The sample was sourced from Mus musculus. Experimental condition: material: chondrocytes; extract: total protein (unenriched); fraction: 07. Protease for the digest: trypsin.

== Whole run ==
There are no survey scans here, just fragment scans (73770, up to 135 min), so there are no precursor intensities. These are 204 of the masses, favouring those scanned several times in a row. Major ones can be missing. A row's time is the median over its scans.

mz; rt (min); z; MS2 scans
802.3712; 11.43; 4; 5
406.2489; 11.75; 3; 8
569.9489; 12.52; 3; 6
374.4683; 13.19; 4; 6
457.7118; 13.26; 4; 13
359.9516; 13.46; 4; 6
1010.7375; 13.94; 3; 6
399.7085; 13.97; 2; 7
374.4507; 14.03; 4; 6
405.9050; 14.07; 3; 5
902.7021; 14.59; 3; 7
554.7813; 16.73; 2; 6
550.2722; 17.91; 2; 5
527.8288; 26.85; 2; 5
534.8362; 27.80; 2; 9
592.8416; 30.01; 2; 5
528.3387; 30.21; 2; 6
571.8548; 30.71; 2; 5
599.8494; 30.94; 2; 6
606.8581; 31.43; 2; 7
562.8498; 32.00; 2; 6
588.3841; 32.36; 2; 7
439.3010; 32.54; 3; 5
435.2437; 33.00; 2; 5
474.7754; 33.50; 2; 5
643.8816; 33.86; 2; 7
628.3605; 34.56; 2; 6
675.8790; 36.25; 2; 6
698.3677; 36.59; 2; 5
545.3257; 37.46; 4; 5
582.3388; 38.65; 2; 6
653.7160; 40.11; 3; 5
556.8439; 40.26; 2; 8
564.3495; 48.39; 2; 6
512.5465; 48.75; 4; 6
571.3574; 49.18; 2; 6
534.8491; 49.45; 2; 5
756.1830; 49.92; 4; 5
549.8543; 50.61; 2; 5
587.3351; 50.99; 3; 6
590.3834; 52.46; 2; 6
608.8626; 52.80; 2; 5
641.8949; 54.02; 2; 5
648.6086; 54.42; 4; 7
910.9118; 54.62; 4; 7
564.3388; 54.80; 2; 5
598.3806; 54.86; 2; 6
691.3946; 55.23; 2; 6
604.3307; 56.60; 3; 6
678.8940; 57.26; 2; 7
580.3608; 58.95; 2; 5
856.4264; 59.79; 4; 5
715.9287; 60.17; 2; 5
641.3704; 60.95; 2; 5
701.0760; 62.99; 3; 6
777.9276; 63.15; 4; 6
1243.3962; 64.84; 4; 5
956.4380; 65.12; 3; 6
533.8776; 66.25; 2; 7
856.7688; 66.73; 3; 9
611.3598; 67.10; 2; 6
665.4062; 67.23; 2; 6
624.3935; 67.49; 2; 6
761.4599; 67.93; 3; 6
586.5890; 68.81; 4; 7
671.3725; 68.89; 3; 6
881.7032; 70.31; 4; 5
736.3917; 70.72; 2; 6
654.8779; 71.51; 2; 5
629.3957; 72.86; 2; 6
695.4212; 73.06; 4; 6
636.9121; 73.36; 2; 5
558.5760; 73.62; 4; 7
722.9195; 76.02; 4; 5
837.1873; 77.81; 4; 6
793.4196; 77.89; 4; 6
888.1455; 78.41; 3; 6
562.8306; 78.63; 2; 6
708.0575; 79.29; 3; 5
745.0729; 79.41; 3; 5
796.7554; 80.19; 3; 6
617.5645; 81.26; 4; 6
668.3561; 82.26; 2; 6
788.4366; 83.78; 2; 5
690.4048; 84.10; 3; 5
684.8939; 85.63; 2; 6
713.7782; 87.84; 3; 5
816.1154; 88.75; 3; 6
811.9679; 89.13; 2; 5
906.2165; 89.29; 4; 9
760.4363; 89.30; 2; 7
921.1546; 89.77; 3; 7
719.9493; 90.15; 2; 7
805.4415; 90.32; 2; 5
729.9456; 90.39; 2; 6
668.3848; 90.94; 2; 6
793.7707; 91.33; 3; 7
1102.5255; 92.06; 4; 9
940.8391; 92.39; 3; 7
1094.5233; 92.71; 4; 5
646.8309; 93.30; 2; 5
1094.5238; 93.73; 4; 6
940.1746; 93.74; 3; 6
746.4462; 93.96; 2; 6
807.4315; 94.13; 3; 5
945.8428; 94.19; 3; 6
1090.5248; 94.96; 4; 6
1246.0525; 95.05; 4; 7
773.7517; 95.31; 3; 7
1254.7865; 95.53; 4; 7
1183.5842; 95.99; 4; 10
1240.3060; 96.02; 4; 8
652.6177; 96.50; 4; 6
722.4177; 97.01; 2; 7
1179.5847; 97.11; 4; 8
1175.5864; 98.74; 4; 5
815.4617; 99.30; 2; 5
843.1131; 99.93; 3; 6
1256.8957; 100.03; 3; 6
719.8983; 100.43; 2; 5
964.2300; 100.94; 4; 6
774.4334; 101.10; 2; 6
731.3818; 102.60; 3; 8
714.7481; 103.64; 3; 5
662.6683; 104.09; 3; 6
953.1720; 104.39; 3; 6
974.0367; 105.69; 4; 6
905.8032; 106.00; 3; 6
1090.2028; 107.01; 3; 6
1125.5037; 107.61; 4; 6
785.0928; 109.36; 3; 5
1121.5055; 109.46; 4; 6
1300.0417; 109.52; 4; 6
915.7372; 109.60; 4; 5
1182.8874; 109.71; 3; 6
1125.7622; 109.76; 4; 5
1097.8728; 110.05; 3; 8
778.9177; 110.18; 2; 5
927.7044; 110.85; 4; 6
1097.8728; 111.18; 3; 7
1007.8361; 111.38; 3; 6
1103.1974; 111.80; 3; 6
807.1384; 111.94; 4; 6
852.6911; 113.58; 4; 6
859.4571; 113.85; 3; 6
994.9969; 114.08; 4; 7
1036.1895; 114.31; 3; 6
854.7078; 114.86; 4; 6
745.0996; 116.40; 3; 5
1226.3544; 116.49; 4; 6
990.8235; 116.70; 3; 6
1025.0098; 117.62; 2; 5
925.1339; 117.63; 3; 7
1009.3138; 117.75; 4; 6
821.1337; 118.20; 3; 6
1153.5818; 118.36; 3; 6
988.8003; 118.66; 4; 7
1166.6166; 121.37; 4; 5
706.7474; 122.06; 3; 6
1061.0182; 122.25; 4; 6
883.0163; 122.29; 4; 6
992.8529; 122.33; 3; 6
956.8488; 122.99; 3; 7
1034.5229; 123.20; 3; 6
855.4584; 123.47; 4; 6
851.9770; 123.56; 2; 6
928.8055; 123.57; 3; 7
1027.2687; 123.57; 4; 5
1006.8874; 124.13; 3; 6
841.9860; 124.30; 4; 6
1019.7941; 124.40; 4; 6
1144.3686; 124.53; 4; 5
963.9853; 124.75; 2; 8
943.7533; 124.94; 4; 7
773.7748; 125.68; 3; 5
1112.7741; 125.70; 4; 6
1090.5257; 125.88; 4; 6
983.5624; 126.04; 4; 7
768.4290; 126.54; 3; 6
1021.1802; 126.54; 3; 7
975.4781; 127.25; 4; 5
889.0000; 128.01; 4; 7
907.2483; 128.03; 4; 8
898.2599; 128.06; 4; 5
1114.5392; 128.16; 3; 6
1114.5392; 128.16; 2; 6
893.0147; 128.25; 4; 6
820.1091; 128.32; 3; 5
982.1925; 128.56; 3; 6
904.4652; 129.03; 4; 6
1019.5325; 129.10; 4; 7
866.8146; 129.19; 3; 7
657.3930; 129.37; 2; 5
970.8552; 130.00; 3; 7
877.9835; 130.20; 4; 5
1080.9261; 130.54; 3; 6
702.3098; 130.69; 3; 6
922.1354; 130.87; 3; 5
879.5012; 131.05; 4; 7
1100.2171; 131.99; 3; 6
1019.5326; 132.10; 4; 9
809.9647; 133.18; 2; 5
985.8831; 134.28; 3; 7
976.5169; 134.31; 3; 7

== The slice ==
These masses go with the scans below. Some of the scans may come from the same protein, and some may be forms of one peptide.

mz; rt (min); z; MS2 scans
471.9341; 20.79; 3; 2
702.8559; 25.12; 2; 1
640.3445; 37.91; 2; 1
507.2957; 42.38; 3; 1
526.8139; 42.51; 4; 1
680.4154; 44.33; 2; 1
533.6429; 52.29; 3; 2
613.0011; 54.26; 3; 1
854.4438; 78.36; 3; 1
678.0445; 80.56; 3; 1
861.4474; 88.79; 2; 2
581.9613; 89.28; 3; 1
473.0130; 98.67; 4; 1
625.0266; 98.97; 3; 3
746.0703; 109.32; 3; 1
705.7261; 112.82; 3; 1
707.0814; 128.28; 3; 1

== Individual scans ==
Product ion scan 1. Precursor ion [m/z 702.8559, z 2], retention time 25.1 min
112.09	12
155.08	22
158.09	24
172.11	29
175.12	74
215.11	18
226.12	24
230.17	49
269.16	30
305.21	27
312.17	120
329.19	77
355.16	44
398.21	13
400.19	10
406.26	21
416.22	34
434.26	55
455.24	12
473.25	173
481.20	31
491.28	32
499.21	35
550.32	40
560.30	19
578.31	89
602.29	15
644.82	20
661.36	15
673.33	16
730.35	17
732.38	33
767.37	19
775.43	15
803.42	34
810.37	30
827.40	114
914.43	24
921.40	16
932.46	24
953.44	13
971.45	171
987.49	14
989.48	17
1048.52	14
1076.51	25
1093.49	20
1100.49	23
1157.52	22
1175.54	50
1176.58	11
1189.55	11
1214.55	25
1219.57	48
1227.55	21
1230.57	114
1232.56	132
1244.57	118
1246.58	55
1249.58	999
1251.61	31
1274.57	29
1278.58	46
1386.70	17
Possible sequences:
1. (tmtpro)-EGSPGAEGSPGR	99%
From: Collagen alpha-1(I) chain (Col1a1, P11087)
Peak labels: 112.09 imm. R-NH3; 158.09 y1-NH3; 175.12 y1; 215.11 y2-NH3; 226.12 internal-PGA; 305.21 tag ion; 312.17 y3-NH3; 329.19 y3; 355.16 internal-PGAE; 398.21 y4-H2O; 406.26 a1; 416.22 y4; 434.26 b1; 455.24 y5-H2O; 473.25 y5; 491.28 b2; 499.21 internal-PGAEGS; 550.32 a3; 560.30 b3-H2O; 578.31 b3; 602.29 y6; 673.33 y7; 730.35 y8; 732.38 b5; 775.43 a6; 803.42 b6; 810.37 y9-NH3; 827.40 y9; 914.43 y10; 932.46 b7; 953.44 y11-H2O; 971.45 y11; 989.48 b8; 1048.52 a9; 1076.51 b9

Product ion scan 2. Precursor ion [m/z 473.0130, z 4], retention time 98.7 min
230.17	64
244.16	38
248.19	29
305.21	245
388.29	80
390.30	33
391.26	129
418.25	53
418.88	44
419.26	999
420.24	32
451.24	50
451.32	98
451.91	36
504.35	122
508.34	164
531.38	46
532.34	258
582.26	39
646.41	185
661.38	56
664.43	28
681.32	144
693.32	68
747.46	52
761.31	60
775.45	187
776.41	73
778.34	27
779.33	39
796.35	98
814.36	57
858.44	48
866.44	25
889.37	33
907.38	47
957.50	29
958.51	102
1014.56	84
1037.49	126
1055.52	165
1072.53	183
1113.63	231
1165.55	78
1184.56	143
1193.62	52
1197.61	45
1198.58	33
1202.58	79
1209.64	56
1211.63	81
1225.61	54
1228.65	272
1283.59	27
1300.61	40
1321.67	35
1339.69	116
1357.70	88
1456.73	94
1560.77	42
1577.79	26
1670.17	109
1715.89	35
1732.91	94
Possible sequences: not identified

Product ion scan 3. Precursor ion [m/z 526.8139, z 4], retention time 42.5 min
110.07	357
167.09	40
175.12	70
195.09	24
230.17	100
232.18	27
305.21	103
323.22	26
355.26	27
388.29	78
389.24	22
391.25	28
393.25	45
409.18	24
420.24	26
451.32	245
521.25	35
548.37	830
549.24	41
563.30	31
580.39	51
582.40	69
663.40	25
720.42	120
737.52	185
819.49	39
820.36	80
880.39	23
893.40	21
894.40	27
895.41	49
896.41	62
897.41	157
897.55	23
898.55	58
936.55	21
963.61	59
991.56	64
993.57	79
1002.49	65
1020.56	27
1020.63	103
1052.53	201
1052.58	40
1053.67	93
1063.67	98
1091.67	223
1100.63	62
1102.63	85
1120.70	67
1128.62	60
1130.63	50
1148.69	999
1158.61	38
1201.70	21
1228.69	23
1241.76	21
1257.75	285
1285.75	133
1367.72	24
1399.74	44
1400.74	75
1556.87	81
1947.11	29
Possible sequences:
1. (tmtpro)-K(tmtpro)PEGAGHVGDPK(tmtpro)	99%
From: RIKEN cDNA 2200002D01 gene (2200002D01Rik, Q9D809)
Peak labels: 110.07 imm. H; 167.09 internal-GH-CO; 195.09 internal-GH; 305.21 tag ion; 409.18 internal-HVGD; 451.32 y1; 548.37 y2; 549.24 internal-PEGAGH; 663.40 y3; 720.42 y4; 737.52 b1; 819.49 y5; 963.61 b3; 1020.63 b4; 1063.67 a5; 1091.67 b5; 1120.70 a6; 1148.69 b6; 1257.75 a7; 1285.75 b7; 1367.72 y11; 1556.87 b10

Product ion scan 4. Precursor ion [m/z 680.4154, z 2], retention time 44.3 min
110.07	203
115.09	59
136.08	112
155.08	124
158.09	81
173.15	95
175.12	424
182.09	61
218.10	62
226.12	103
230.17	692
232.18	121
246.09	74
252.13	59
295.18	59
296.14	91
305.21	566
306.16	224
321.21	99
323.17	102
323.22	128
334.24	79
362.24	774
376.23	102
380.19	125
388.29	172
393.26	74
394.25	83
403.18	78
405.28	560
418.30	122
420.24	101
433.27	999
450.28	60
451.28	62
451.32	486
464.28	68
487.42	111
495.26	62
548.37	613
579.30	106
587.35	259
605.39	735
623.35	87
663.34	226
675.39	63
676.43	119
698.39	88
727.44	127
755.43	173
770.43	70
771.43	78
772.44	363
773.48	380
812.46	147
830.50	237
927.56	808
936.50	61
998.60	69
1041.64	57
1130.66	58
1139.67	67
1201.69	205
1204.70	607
Possible sequences:
1. (tmtpro)-GAPGPAGPK(tmtpro)	99%
From: Collagen alpha-1(I) chain (Col1a1, P11087)
Peak labels: 155.08 internal-PG; 226.12 internal-APG; 252.13 internal-PGP; 305.21 tag ion; 323.17 internal-APGP; 334.24 a1; 362.24 b1; 380.19 internal-PGPAG; 405.28 a2; 433.27 b2; 451.32 y1; 464.28 y7 2+; 548.37 y2; 587.35 b4; 605.39 y3; 676.43 y4; 727.44 a6; 755.43 b6; 773.48 y5; 812.46 b7; 830.50 y6; 927.56 y7; 998.60 y8

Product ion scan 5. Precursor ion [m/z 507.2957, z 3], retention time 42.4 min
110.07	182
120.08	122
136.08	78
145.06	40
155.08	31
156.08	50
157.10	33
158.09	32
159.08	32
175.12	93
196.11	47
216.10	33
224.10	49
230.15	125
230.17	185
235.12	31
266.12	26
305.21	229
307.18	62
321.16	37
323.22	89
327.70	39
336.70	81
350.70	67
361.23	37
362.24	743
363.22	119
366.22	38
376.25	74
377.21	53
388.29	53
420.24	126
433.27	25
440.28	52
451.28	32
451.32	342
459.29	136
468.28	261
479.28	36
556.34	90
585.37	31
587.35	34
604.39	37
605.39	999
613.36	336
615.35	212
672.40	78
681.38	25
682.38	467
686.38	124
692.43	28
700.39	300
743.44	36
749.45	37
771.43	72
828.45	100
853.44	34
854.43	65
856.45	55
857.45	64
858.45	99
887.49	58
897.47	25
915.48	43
Possible sequences:
1. (tmtpro)-GPPGSAGSPGK(tmtpro)	99%
From: Collagen alpha-1(I) chain (Col1a1, P11087)
Peak labels: 145.06 internal-GS; 155.08 internal-PG; 159.08 internal-SA; 216.10 internal-GSA; 305.21 tag ion; 362.24 b1; 366.22 y5-H2O 2+; 451.32 y1; 459.29 b2; 556.34 b3; 585.37 a4; 605.39 y3; 613.36 b4; 672.40 a5; 682.38 b5-H2O; 692.43 y4; 700.39 b5; 743.44 a6; 749.45 y5; 771.43 b6; 828.45 b7; 887.49 a8; 897.47 b8-H2O; 915.48 b8

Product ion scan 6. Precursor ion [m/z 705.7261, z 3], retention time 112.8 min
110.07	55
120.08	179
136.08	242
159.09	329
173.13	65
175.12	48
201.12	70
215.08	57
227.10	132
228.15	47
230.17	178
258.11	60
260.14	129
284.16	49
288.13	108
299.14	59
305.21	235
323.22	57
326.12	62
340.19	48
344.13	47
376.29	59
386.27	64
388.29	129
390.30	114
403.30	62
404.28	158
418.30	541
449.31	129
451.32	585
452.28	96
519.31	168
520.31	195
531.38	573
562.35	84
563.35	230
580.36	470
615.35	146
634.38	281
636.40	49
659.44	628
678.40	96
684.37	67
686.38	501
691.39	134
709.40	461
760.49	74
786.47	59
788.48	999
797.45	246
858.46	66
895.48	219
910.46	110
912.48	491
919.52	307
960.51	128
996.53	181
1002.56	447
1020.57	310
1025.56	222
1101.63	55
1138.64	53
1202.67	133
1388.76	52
Possible sequences:
1. (tmtpro)-LIQEMTVTWEEK(tmtpro)	99%
From: Kinesin family member 13B (Kif13b, A0A286YCV9)
Peak labels: 159.09 imm. W; 173.13 internal-TV-CO; 201.12 internal-TV; 258.11 internal-QE; 260.14 internal-TW-CO; 288.13 internal-TW; 305.21 tag ion; 390.30 a1; 418.30 b1; 451.32 y1; 531.38 b2; 562.35 y2-H2O; 580.36 y2; 659.44 b3; 691.39 y3-H2O; 709.40 y3; 760.49 a4; 788.48 b4; 895.48 y4; 919.52 b5; 996.53 y5; 1002.56 b6-H2O; 1020.57 b6; 1101.63 b7-H2O; 1202.67 b8-H2O; 1388.76 b9-H2O

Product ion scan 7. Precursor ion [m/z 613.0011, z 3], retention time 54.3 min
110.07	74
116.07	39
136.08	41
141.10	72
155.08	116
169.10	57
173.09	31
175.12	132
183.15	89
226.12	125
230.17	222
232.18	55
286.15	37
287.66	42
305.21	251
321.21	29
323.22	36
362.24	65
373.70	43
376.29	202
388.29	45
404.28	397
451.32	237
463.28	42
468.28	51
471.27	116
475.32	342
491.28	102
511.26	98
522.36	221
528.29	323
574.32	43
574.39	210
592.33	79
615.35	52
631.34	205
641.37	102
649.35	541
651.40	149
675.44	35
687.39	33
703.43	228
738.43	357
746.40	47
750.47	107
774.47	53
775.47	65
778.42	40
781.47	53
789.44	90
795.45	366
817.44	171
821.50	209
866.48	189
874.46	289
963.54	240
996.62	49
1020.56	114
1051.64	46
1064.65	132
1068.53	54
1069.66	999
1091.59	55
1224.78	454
Possible sequences:
1. (tmtpro)-GETGPAGPAGPIGPAGAR	99%
From: Collagen alpha-1(I) chain (Col1a1, P11087)
Peak labels: 175.12 y1; 226.12 internal-GPA; 286.15 y3-NH3; 305.21 tag ion; 362.24 b1; 463.28 a2; 471.27 y5; 491.28 b2; 511.26 y6-NH3; 528.29 y6; 574.32 b3-H2O; 592.33 b3; 631.34 b4-H2O; 641.37 y7; 649.35 b4; 738.43 y8; 746.40 b5; 778.42 y9-NH3; 789.44 a6; 795.45 y9; 817.44 b6; 866.48 y10; 874.46 b7; 963.54 y11; 1020.56 y12; 1091.59 y13

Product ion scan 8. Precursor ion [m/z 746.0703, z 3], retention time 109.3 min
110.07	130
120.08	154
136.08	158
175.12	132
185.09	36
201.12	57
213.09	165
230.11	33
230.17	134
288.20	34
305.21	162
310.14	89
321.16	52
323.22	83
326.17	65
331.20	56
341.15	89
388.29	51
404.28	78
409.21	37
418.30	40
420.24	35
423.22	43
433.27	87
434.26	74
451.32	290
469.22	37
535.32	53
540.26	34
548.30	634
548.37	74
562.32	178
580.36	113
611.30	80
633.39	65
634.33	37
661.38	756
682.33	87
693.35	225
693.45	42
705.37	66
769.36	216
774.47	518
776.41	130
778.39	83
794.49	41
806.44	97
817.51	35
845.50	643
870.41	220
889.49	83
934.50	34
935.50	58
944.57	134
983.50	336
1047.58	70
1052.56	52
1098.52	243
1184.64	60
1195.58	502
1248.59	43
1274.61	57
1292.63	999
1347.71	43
Possible sequences:
1. (tmtpro)-QDLLAVPPDLTSAAAMYR	99%
From: Netrin receptor UNC5C (Unc5c, O08747)
Peak labels: 136.08 imm. Y; 175.12 y1; 185.09 internal-PD-CO; 213.09 internal-PD; 230.11 internal-SAA; 305.21 tag ion; 310.14 internal-PPD; 321.16 y2-NH3; 326.17 internal-PDL; 409.21 internal-VPPD; 423.22 internal-PPDL; 433.27 b1; 469.22 y3; 540.26 y4; 548.30 b2; 611.30 y5; 633.39 a3; 661.38 b3; 682.33 y6; 769.36 y7; 774.47 b4; 817.51 a5; 845.50 b5; 870.41 y8; 944.57 b6; 983.50 y9; 1098.52 y10; 1195.58 y11; 1274.61 y12-H2O; 1292.63 y12

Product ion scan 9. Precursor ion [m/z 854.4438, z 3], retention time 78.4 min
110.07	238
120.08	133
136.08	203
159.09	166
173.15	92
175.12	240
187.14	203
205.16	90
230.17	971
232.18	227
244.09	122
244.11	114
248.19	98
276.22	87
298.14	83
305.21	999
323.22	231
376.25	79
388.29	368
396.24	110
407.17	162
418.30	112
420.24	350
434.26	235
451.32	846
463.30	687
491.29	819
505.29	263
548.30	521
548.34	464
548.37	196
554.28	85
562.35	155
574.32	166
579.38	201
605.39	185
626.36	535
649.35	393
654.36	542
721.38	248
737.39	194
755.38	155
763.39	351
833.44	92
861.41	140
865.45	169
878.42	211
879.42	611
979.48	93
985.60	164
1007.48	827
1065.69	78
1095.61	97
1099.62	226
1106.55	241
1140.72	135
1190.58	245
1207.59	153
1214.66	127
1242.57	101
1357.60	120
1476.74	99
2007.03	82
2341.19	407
Possible sequences:
1. (tmtpro)-WYM(ox)QFDDDEK(tmtpro)QK(tmtpro)	80%
From: AP-2 complex subunit sigma (Ap2s1, P62743), if the peptide is right
Peak labels: 120.08 imm. F; 136.08 imm. Y; 159.09 imm. W; 305.21 tag ion; 451.32 y1; 463.30 a1; 491.29 b1; 562.35 y2-NH3; 579.38 y2; 626.36 a2; 654.36 b2; 737.39 b3-CH4SO; 865.45 b4-CH4SO; 1140.72 y4; 1242.57 b7-CH4SO; 1357.60 b8-CH4SO; 2007.03 y11-CH4SO

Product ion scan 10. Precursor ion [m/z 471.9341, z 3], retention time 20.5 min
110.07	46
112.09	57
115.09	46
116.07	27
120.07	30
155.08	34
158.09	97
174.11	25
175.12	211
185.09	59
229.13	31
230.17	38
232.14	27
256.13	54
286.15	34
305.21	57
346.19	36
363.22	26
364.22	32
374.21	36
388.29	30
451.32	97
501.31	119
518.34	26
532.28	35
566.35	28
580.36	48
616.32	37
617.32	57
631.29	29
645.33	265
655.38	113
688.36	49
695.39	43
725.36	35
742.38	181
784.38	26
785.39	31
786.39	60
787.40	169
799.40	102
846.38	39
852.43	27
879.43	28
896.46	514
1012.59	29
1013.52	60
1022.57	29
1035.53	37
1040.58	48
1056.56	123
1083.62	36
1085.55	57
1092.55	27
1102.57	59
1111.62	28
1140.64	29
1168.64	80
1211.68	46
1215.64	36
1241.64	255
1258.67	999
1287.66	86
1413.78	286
Possible sequences:
1. (tmtpro)-GRPGPP(ox)GTAGAR	90%
From: Collagen alpha-1(I) chain (Col1a1, P11087)
Peak labels: 112.09 imm. R-NH3; 158.09 y1-NH3; 175.12 y1; 229.13 y2-NH3; 286.15 y3-NH3; 305.21 tag ion; 374.21 y4; 501.31 b2-NH3; 518.34 b2; 532.28 y6; 645.33 y7; 655.38 b4-NH3; 725.36 y8-NH3; 742.38 y8; 799.40 y9; 879.43 y10-NH3; 896.46 y10; 1012.59 a8; 1022.57 b8-H2O; 1035.53 y11-NH3; 1040.58 b8; 1083.62 a9; 1111.62 b9; 1140.64 a10; 1168.64 b10; 1413.78 prec

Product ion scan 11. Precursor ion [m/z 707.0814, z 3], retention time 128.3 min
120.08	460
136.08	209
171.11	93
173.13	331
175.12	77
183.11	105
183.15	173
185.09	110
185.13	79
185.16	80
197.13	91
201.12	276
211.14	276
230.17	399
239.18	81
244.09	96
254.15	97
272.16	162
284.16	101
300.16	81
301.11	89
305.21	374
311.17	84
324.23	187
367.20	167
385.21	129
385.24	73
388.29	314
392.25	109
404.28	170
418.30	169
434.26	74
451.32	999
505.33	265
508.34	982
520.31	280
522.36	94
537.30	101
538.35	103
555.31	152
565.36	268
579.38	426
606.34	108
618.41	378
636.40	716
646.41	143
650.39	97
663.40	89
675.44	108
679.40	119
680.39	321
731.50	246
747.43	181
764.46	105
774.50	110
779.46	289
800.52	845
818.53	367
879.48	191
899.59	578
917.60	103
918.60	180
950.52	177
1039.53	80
Possible sequences:
1. SLTTLGLVISALADQGAGK(tmtpro)	90%
From: Kinesin family member 13B (Kif13b, A0A286YCV9)
Peak labels: 173.13 a2; 183.11 b2-H2O; 201.12 b2; 254.15 internal-TLG-H2O; 272.16 internal-TLG; 284.16 b3-H2O; 300.16 internal-LAD; 301.11 internal-DQG; 305.21 tag ion; 385.21 b4-H2O; 385.24 internal-TLGL; 451.32 y1; 508.34 y2; 555.31 b6-H2O; 579.38 y3; 636.40 y4; 747.43 y5-NH3; 764.46 y5; 879.48 y6; 950.52 y7

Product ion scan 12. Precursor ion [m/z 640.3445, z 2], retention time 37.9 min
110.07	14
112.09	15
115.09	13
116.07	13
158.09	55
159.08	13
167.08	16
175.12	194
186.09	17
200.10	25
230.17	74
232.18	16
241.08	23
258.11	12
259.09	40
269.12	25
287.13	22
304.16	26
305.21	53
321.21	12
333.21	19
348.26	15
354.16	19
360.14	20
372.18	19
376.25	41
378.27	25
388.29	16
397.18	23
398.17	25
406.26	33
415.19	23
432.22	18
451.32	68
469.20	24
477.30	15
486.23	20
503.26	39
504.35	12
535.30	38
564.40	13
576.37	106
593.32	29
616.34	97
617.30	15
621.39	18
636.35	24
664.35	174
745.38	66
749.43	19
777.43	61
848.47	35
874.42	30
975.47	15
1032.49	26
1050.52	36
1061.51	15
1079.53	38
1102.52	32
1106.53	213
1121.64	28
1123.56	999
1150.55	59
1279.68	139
Possible sequences:
1. (tmtpro)-TEEIAQER	99%
From: Kinesin family member 13B (Kif13b, A0A286YCV9)
Peak labels: 112.09 imm. R-NH3; 158.09 y1-NH3; 175.12 y1; 287.13 y2-NH3; 304.16 y2; 305.21 tag ion; 372.18 internal-EEI; 378.27 a1; 406.26 b1; 415.19 y3-NH3; 432.22 y3; 486.23 y4-NH3; 503.26 y4; 535.30 b2; 616.34 y5; 636.35 a3; 664.35 b3; 745.38 y6; 749.43 a4; 777.43 b4; 848.47 b5; 874.42 y7; 1279.68 prec

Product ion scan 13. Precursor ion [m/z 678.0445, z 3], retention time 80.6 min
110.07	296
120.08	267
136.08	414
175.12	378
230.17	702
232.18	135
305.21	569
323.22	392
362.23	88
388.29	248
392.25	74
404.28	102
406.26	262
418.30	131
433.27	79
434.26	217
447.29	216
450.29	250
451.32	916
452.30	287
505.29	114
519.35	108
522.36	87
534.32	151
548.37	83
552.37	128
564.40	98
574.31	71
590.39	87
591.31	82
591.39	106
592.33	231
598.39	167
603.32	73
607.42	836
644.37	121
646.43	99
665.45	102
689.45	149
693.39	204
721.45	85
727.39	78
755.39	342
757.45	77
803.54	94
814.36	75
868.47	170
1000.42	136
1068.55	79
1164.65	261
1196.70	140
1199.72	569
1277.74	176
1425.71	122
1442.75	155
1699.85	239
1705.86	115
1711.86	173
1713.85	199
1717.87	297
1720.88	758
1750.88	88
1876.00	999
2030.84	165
Possible sequences:
1. (tmtpro)-EASYIAEELDK(tmtpro)R	99%
From: Kinesin family member 13B (Kif13b, A0A286YCV9)
Peak labels: 136.08 imm. Y; 175.12 y1; 305.21 tag ion; 406.26 a1; 434.26 b1; 505.29 b2; 574.31 b3-H2O; 590.39 y2-NH3; 592.33 b3; 607.42 y2; 727.39 a4; 755.39 b4; 868.47 b5; 1068.55 b7; 1164.65 y7; 1277.74 y8; 1425.71 b10

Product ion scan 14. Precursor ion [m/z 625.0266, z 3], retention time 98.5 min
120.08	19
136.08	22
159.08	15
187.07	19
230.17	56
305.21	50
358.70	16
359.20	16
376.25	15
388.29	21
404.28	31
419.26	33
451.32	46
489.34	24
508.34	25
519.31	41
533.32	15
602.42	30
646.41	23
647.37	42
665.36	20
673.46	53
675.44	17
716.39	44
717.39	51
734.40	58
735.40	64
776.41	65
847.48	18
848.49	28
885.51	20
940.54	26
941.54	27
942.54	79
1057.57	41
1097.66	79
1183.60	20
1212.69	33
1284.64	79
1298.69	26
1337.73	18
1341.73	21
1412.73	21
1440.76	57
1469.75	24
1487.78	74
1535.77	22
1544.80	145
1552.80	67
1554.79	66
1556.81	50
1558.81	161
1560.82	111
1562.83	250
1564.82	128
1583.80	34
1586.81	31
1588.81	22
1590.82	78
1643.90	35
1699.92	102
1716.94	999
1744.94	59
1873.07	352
Possible sequences: unassigned

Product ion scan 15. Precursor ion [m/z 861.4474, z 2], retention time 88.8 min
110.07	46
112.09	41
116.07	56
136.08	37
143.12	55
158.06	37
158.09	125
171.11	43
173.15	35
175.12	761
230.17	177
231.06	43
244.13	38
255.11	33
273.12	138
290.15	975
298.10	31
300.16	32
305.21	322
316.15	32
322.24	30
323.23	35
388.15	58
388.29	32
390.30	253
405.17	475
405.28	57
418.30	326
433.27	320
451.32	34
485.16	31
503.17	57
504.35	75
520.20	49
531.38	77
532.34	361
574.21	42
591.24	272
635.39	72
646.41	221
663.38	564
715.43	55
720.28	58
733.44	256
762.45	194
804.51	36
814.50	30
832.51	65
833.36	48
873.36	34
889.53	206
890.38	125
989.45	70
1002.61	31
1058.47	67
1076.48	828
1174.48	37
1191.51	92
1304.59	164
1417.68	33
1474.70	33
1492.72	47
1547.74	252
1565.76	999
Possible sequences:
1. (tmtpro)-ILDSVGIEADDDR	99%
From: Large ribosomal subunit protein P2 (Rplp2, P99027)
Peak labels: 112.09 imm. R-NH3; 143.12 internal-GI-CO; 158.09 y1-NH3; 171.11 internal-GI; 175.12 y1; 231.06 internal-DD; 244.13 internal-SVG; 273.12 y2-NH3; 290.15 y2; 300.16 internal-GIE; 305.21 tag ion; 316.15 internal-LDS; 388.15 y3-NH3; 390.30 a1; 405.17 y3; 418.30 b1; 503.17 y4-NH3; 520.20 y4; 531.38 b2; 574.21 y5-NH3; 591.24 y5; 646.41 b3; 715.43 b4-H2O; 720.28 y6; 733.44 b4; 804.51 a5; 814.50 b5-H2O; 832.51 b5; 833.36 y7; 873.36 y8-NH3; 889.53 b6; 890.38 y8; 989.45 y9; 1002.61 b7; 1058.47 y10-H2O; 1076.48 y10; 1174.48 y11-NH3; 1191.51 y11; 1304.59 y12

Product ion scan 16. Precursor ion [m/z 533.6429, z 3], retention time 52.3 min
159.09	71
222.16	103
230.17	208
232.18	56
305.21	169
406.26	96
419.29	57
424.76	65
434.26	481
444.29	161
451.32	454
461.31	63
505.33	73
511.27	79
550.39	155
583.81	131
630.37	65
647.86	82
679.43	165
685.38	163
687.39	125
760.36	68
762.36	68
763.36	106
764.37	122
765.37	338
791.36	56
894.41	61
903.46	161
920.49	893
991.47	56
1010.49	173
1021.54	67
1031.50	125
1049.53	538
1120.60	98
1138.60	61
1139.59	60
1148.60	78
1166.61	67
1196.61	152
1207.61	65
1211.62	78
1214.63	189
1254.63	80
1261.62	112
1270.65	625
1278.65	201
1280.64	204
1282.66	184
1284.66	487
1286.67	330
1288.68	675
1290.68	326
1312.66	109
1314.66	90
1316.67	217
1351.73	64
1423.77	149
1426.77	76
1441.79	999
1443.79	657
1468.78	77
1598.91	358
Possible sequences:
1. (tmtpro)-RWGTDEVK(tmtpro)	99%
From: Annexin A4 (Anxa4, P97429)
Peak labels: 159.09 imm. W; 305.21 tag ion; 451.32 y1; 461.31 b1; 550.39 y2; 630.37 b2-NH3; 679.43 y3; 687.39 b3-NH3; 903.46 b5-NH3; 920.49 b5; 1021.54 a6; 1049.53 b6; 1120.60 y7-H2O; 1138.60 y7; 1148.60 b7; 1598.91 prec

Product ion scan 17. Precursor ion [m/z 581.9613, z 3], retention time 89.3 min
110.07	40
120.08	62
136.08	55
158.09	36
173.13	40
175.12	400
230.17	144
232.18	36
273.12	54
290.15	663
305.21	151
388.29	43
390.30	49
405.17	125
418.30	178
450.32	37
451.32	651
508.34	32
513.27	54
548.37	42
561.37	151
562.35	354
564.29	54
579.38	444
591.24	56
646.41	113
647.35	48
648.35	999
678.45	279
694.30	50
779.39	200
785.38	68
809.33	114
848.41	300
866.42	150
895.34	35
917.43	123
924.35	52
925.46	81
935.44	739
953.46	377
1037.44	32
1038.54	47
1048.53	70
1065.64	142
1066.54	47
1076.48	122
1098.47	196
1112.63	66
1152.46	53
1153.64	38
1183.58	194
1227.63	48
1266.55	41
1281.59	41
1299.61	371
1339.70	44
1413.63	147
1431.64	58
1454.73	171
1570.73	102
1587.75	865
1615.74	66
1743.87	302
Compared with scan 15, this peptide measures about 21.98 Da heavier. Recurring here: scan 15's b1, b3, y1, y2, y3 and y5. Moved by the same mass: scan 15's y10 to 1098.47.
Possible sequences:
1. (tmtpro)-ILDSVGIEADDDR + a sodium ion in place of a proton (+21.982 Da) (site open)	90%
From: Large ribosomal subunit protein P2 (Rplp2, P99027)
Peak labels: 158.09 y1-NH3; 175.12 y1; 273.12 y2-NH3; 290.15 y2; 305.21 tag ion; 390.30 a1; 405.17 y3; 418.30 b1; 591.24 y5; 646.41 b3; 895.34 y8-NH3; 1098.47 y10; 1153.64 b8; 1339.70 b10; 1454.73 b11; 1743.87 prec

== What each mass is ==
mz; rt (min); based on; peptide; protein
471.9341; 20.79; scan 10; (tmtpro)-GRPGPP(ox)GTAGAR; Col1a1
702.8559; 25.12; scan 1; (tmtpro)-EGSPGAEGSPGR; Col1a1
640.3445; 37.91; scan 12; (tmtpro)-TEEIAQER; Kif13b
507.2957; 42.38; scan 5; (tmtpro)-GPPGSAGSPGK(tmtpro); Col1a1
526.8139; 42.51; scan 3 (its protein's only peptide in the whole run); (tmtpro)-K(tmtpro)PEGAGHVGDPK(tmtpro); RIKEN cDNA 2200002D01 gene (Q9D809) (rests on one peptide)
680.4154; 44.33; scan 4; (tmtpro)-GAPGPAGPK(tmtpro); Col1a1
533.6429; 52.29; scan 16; (tmtpro)-RWGTDEVK(tmtpro); Anxa4
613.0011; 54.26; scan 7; (tmtpro)-GETGPAGPAGPIGPAGAR; Col1a1
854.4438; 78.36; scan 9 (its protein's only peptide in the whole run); (tmtpro)-WYM(ox)QFDDDEK(tmtpro)QK(tmtpro) (uncertain); Ap2s1, if the peptide is right (rests on one peptide)
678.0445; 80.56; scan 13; (tmtpro)-EASYIAEELDK(tmtpro)R; Kif13b
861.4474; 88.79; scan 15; (tmtpro)-ILDSVGIEADDDR; Rplp2
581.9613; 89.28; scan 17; (tmtpro)-ILDSVGIEADDDR with a sodium ion in place of a proton (+21.982 Da) (unlocalised); Rplp2
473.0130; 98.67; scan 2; unknown; -
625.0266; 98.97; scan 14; unknown; -
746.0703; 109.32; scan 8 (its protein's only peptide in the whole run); (tmtpro)-QDLLAVPPDLTSAAAMYR; Unc5c (rests on one peptide)
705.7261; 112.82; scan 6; (tmtpro)-LIQEMTVTWEEK(tmtpro); Kif13b
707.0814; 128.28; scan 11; SLTTLGLVISALADQGAGK(tmtpro); Kif13b

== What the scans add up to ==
- Scans 1, 4, 5, 7 and 10: 5 peptides of Collagen alpha-1(I) chain (Col1a1, P11087). These scans cover residues 300-311, 501-509, 1004-1015, 1056-1073 and 1131-1141 of its 1453 residues.
- Scans 6, 11, 12 and 13: 4 peptides of Kinesin family member 13B (Kif13b, A0A286YCV9). These scans cover residues 279-297, 403-414, 418-425 and 699-710 of its 1847 residues.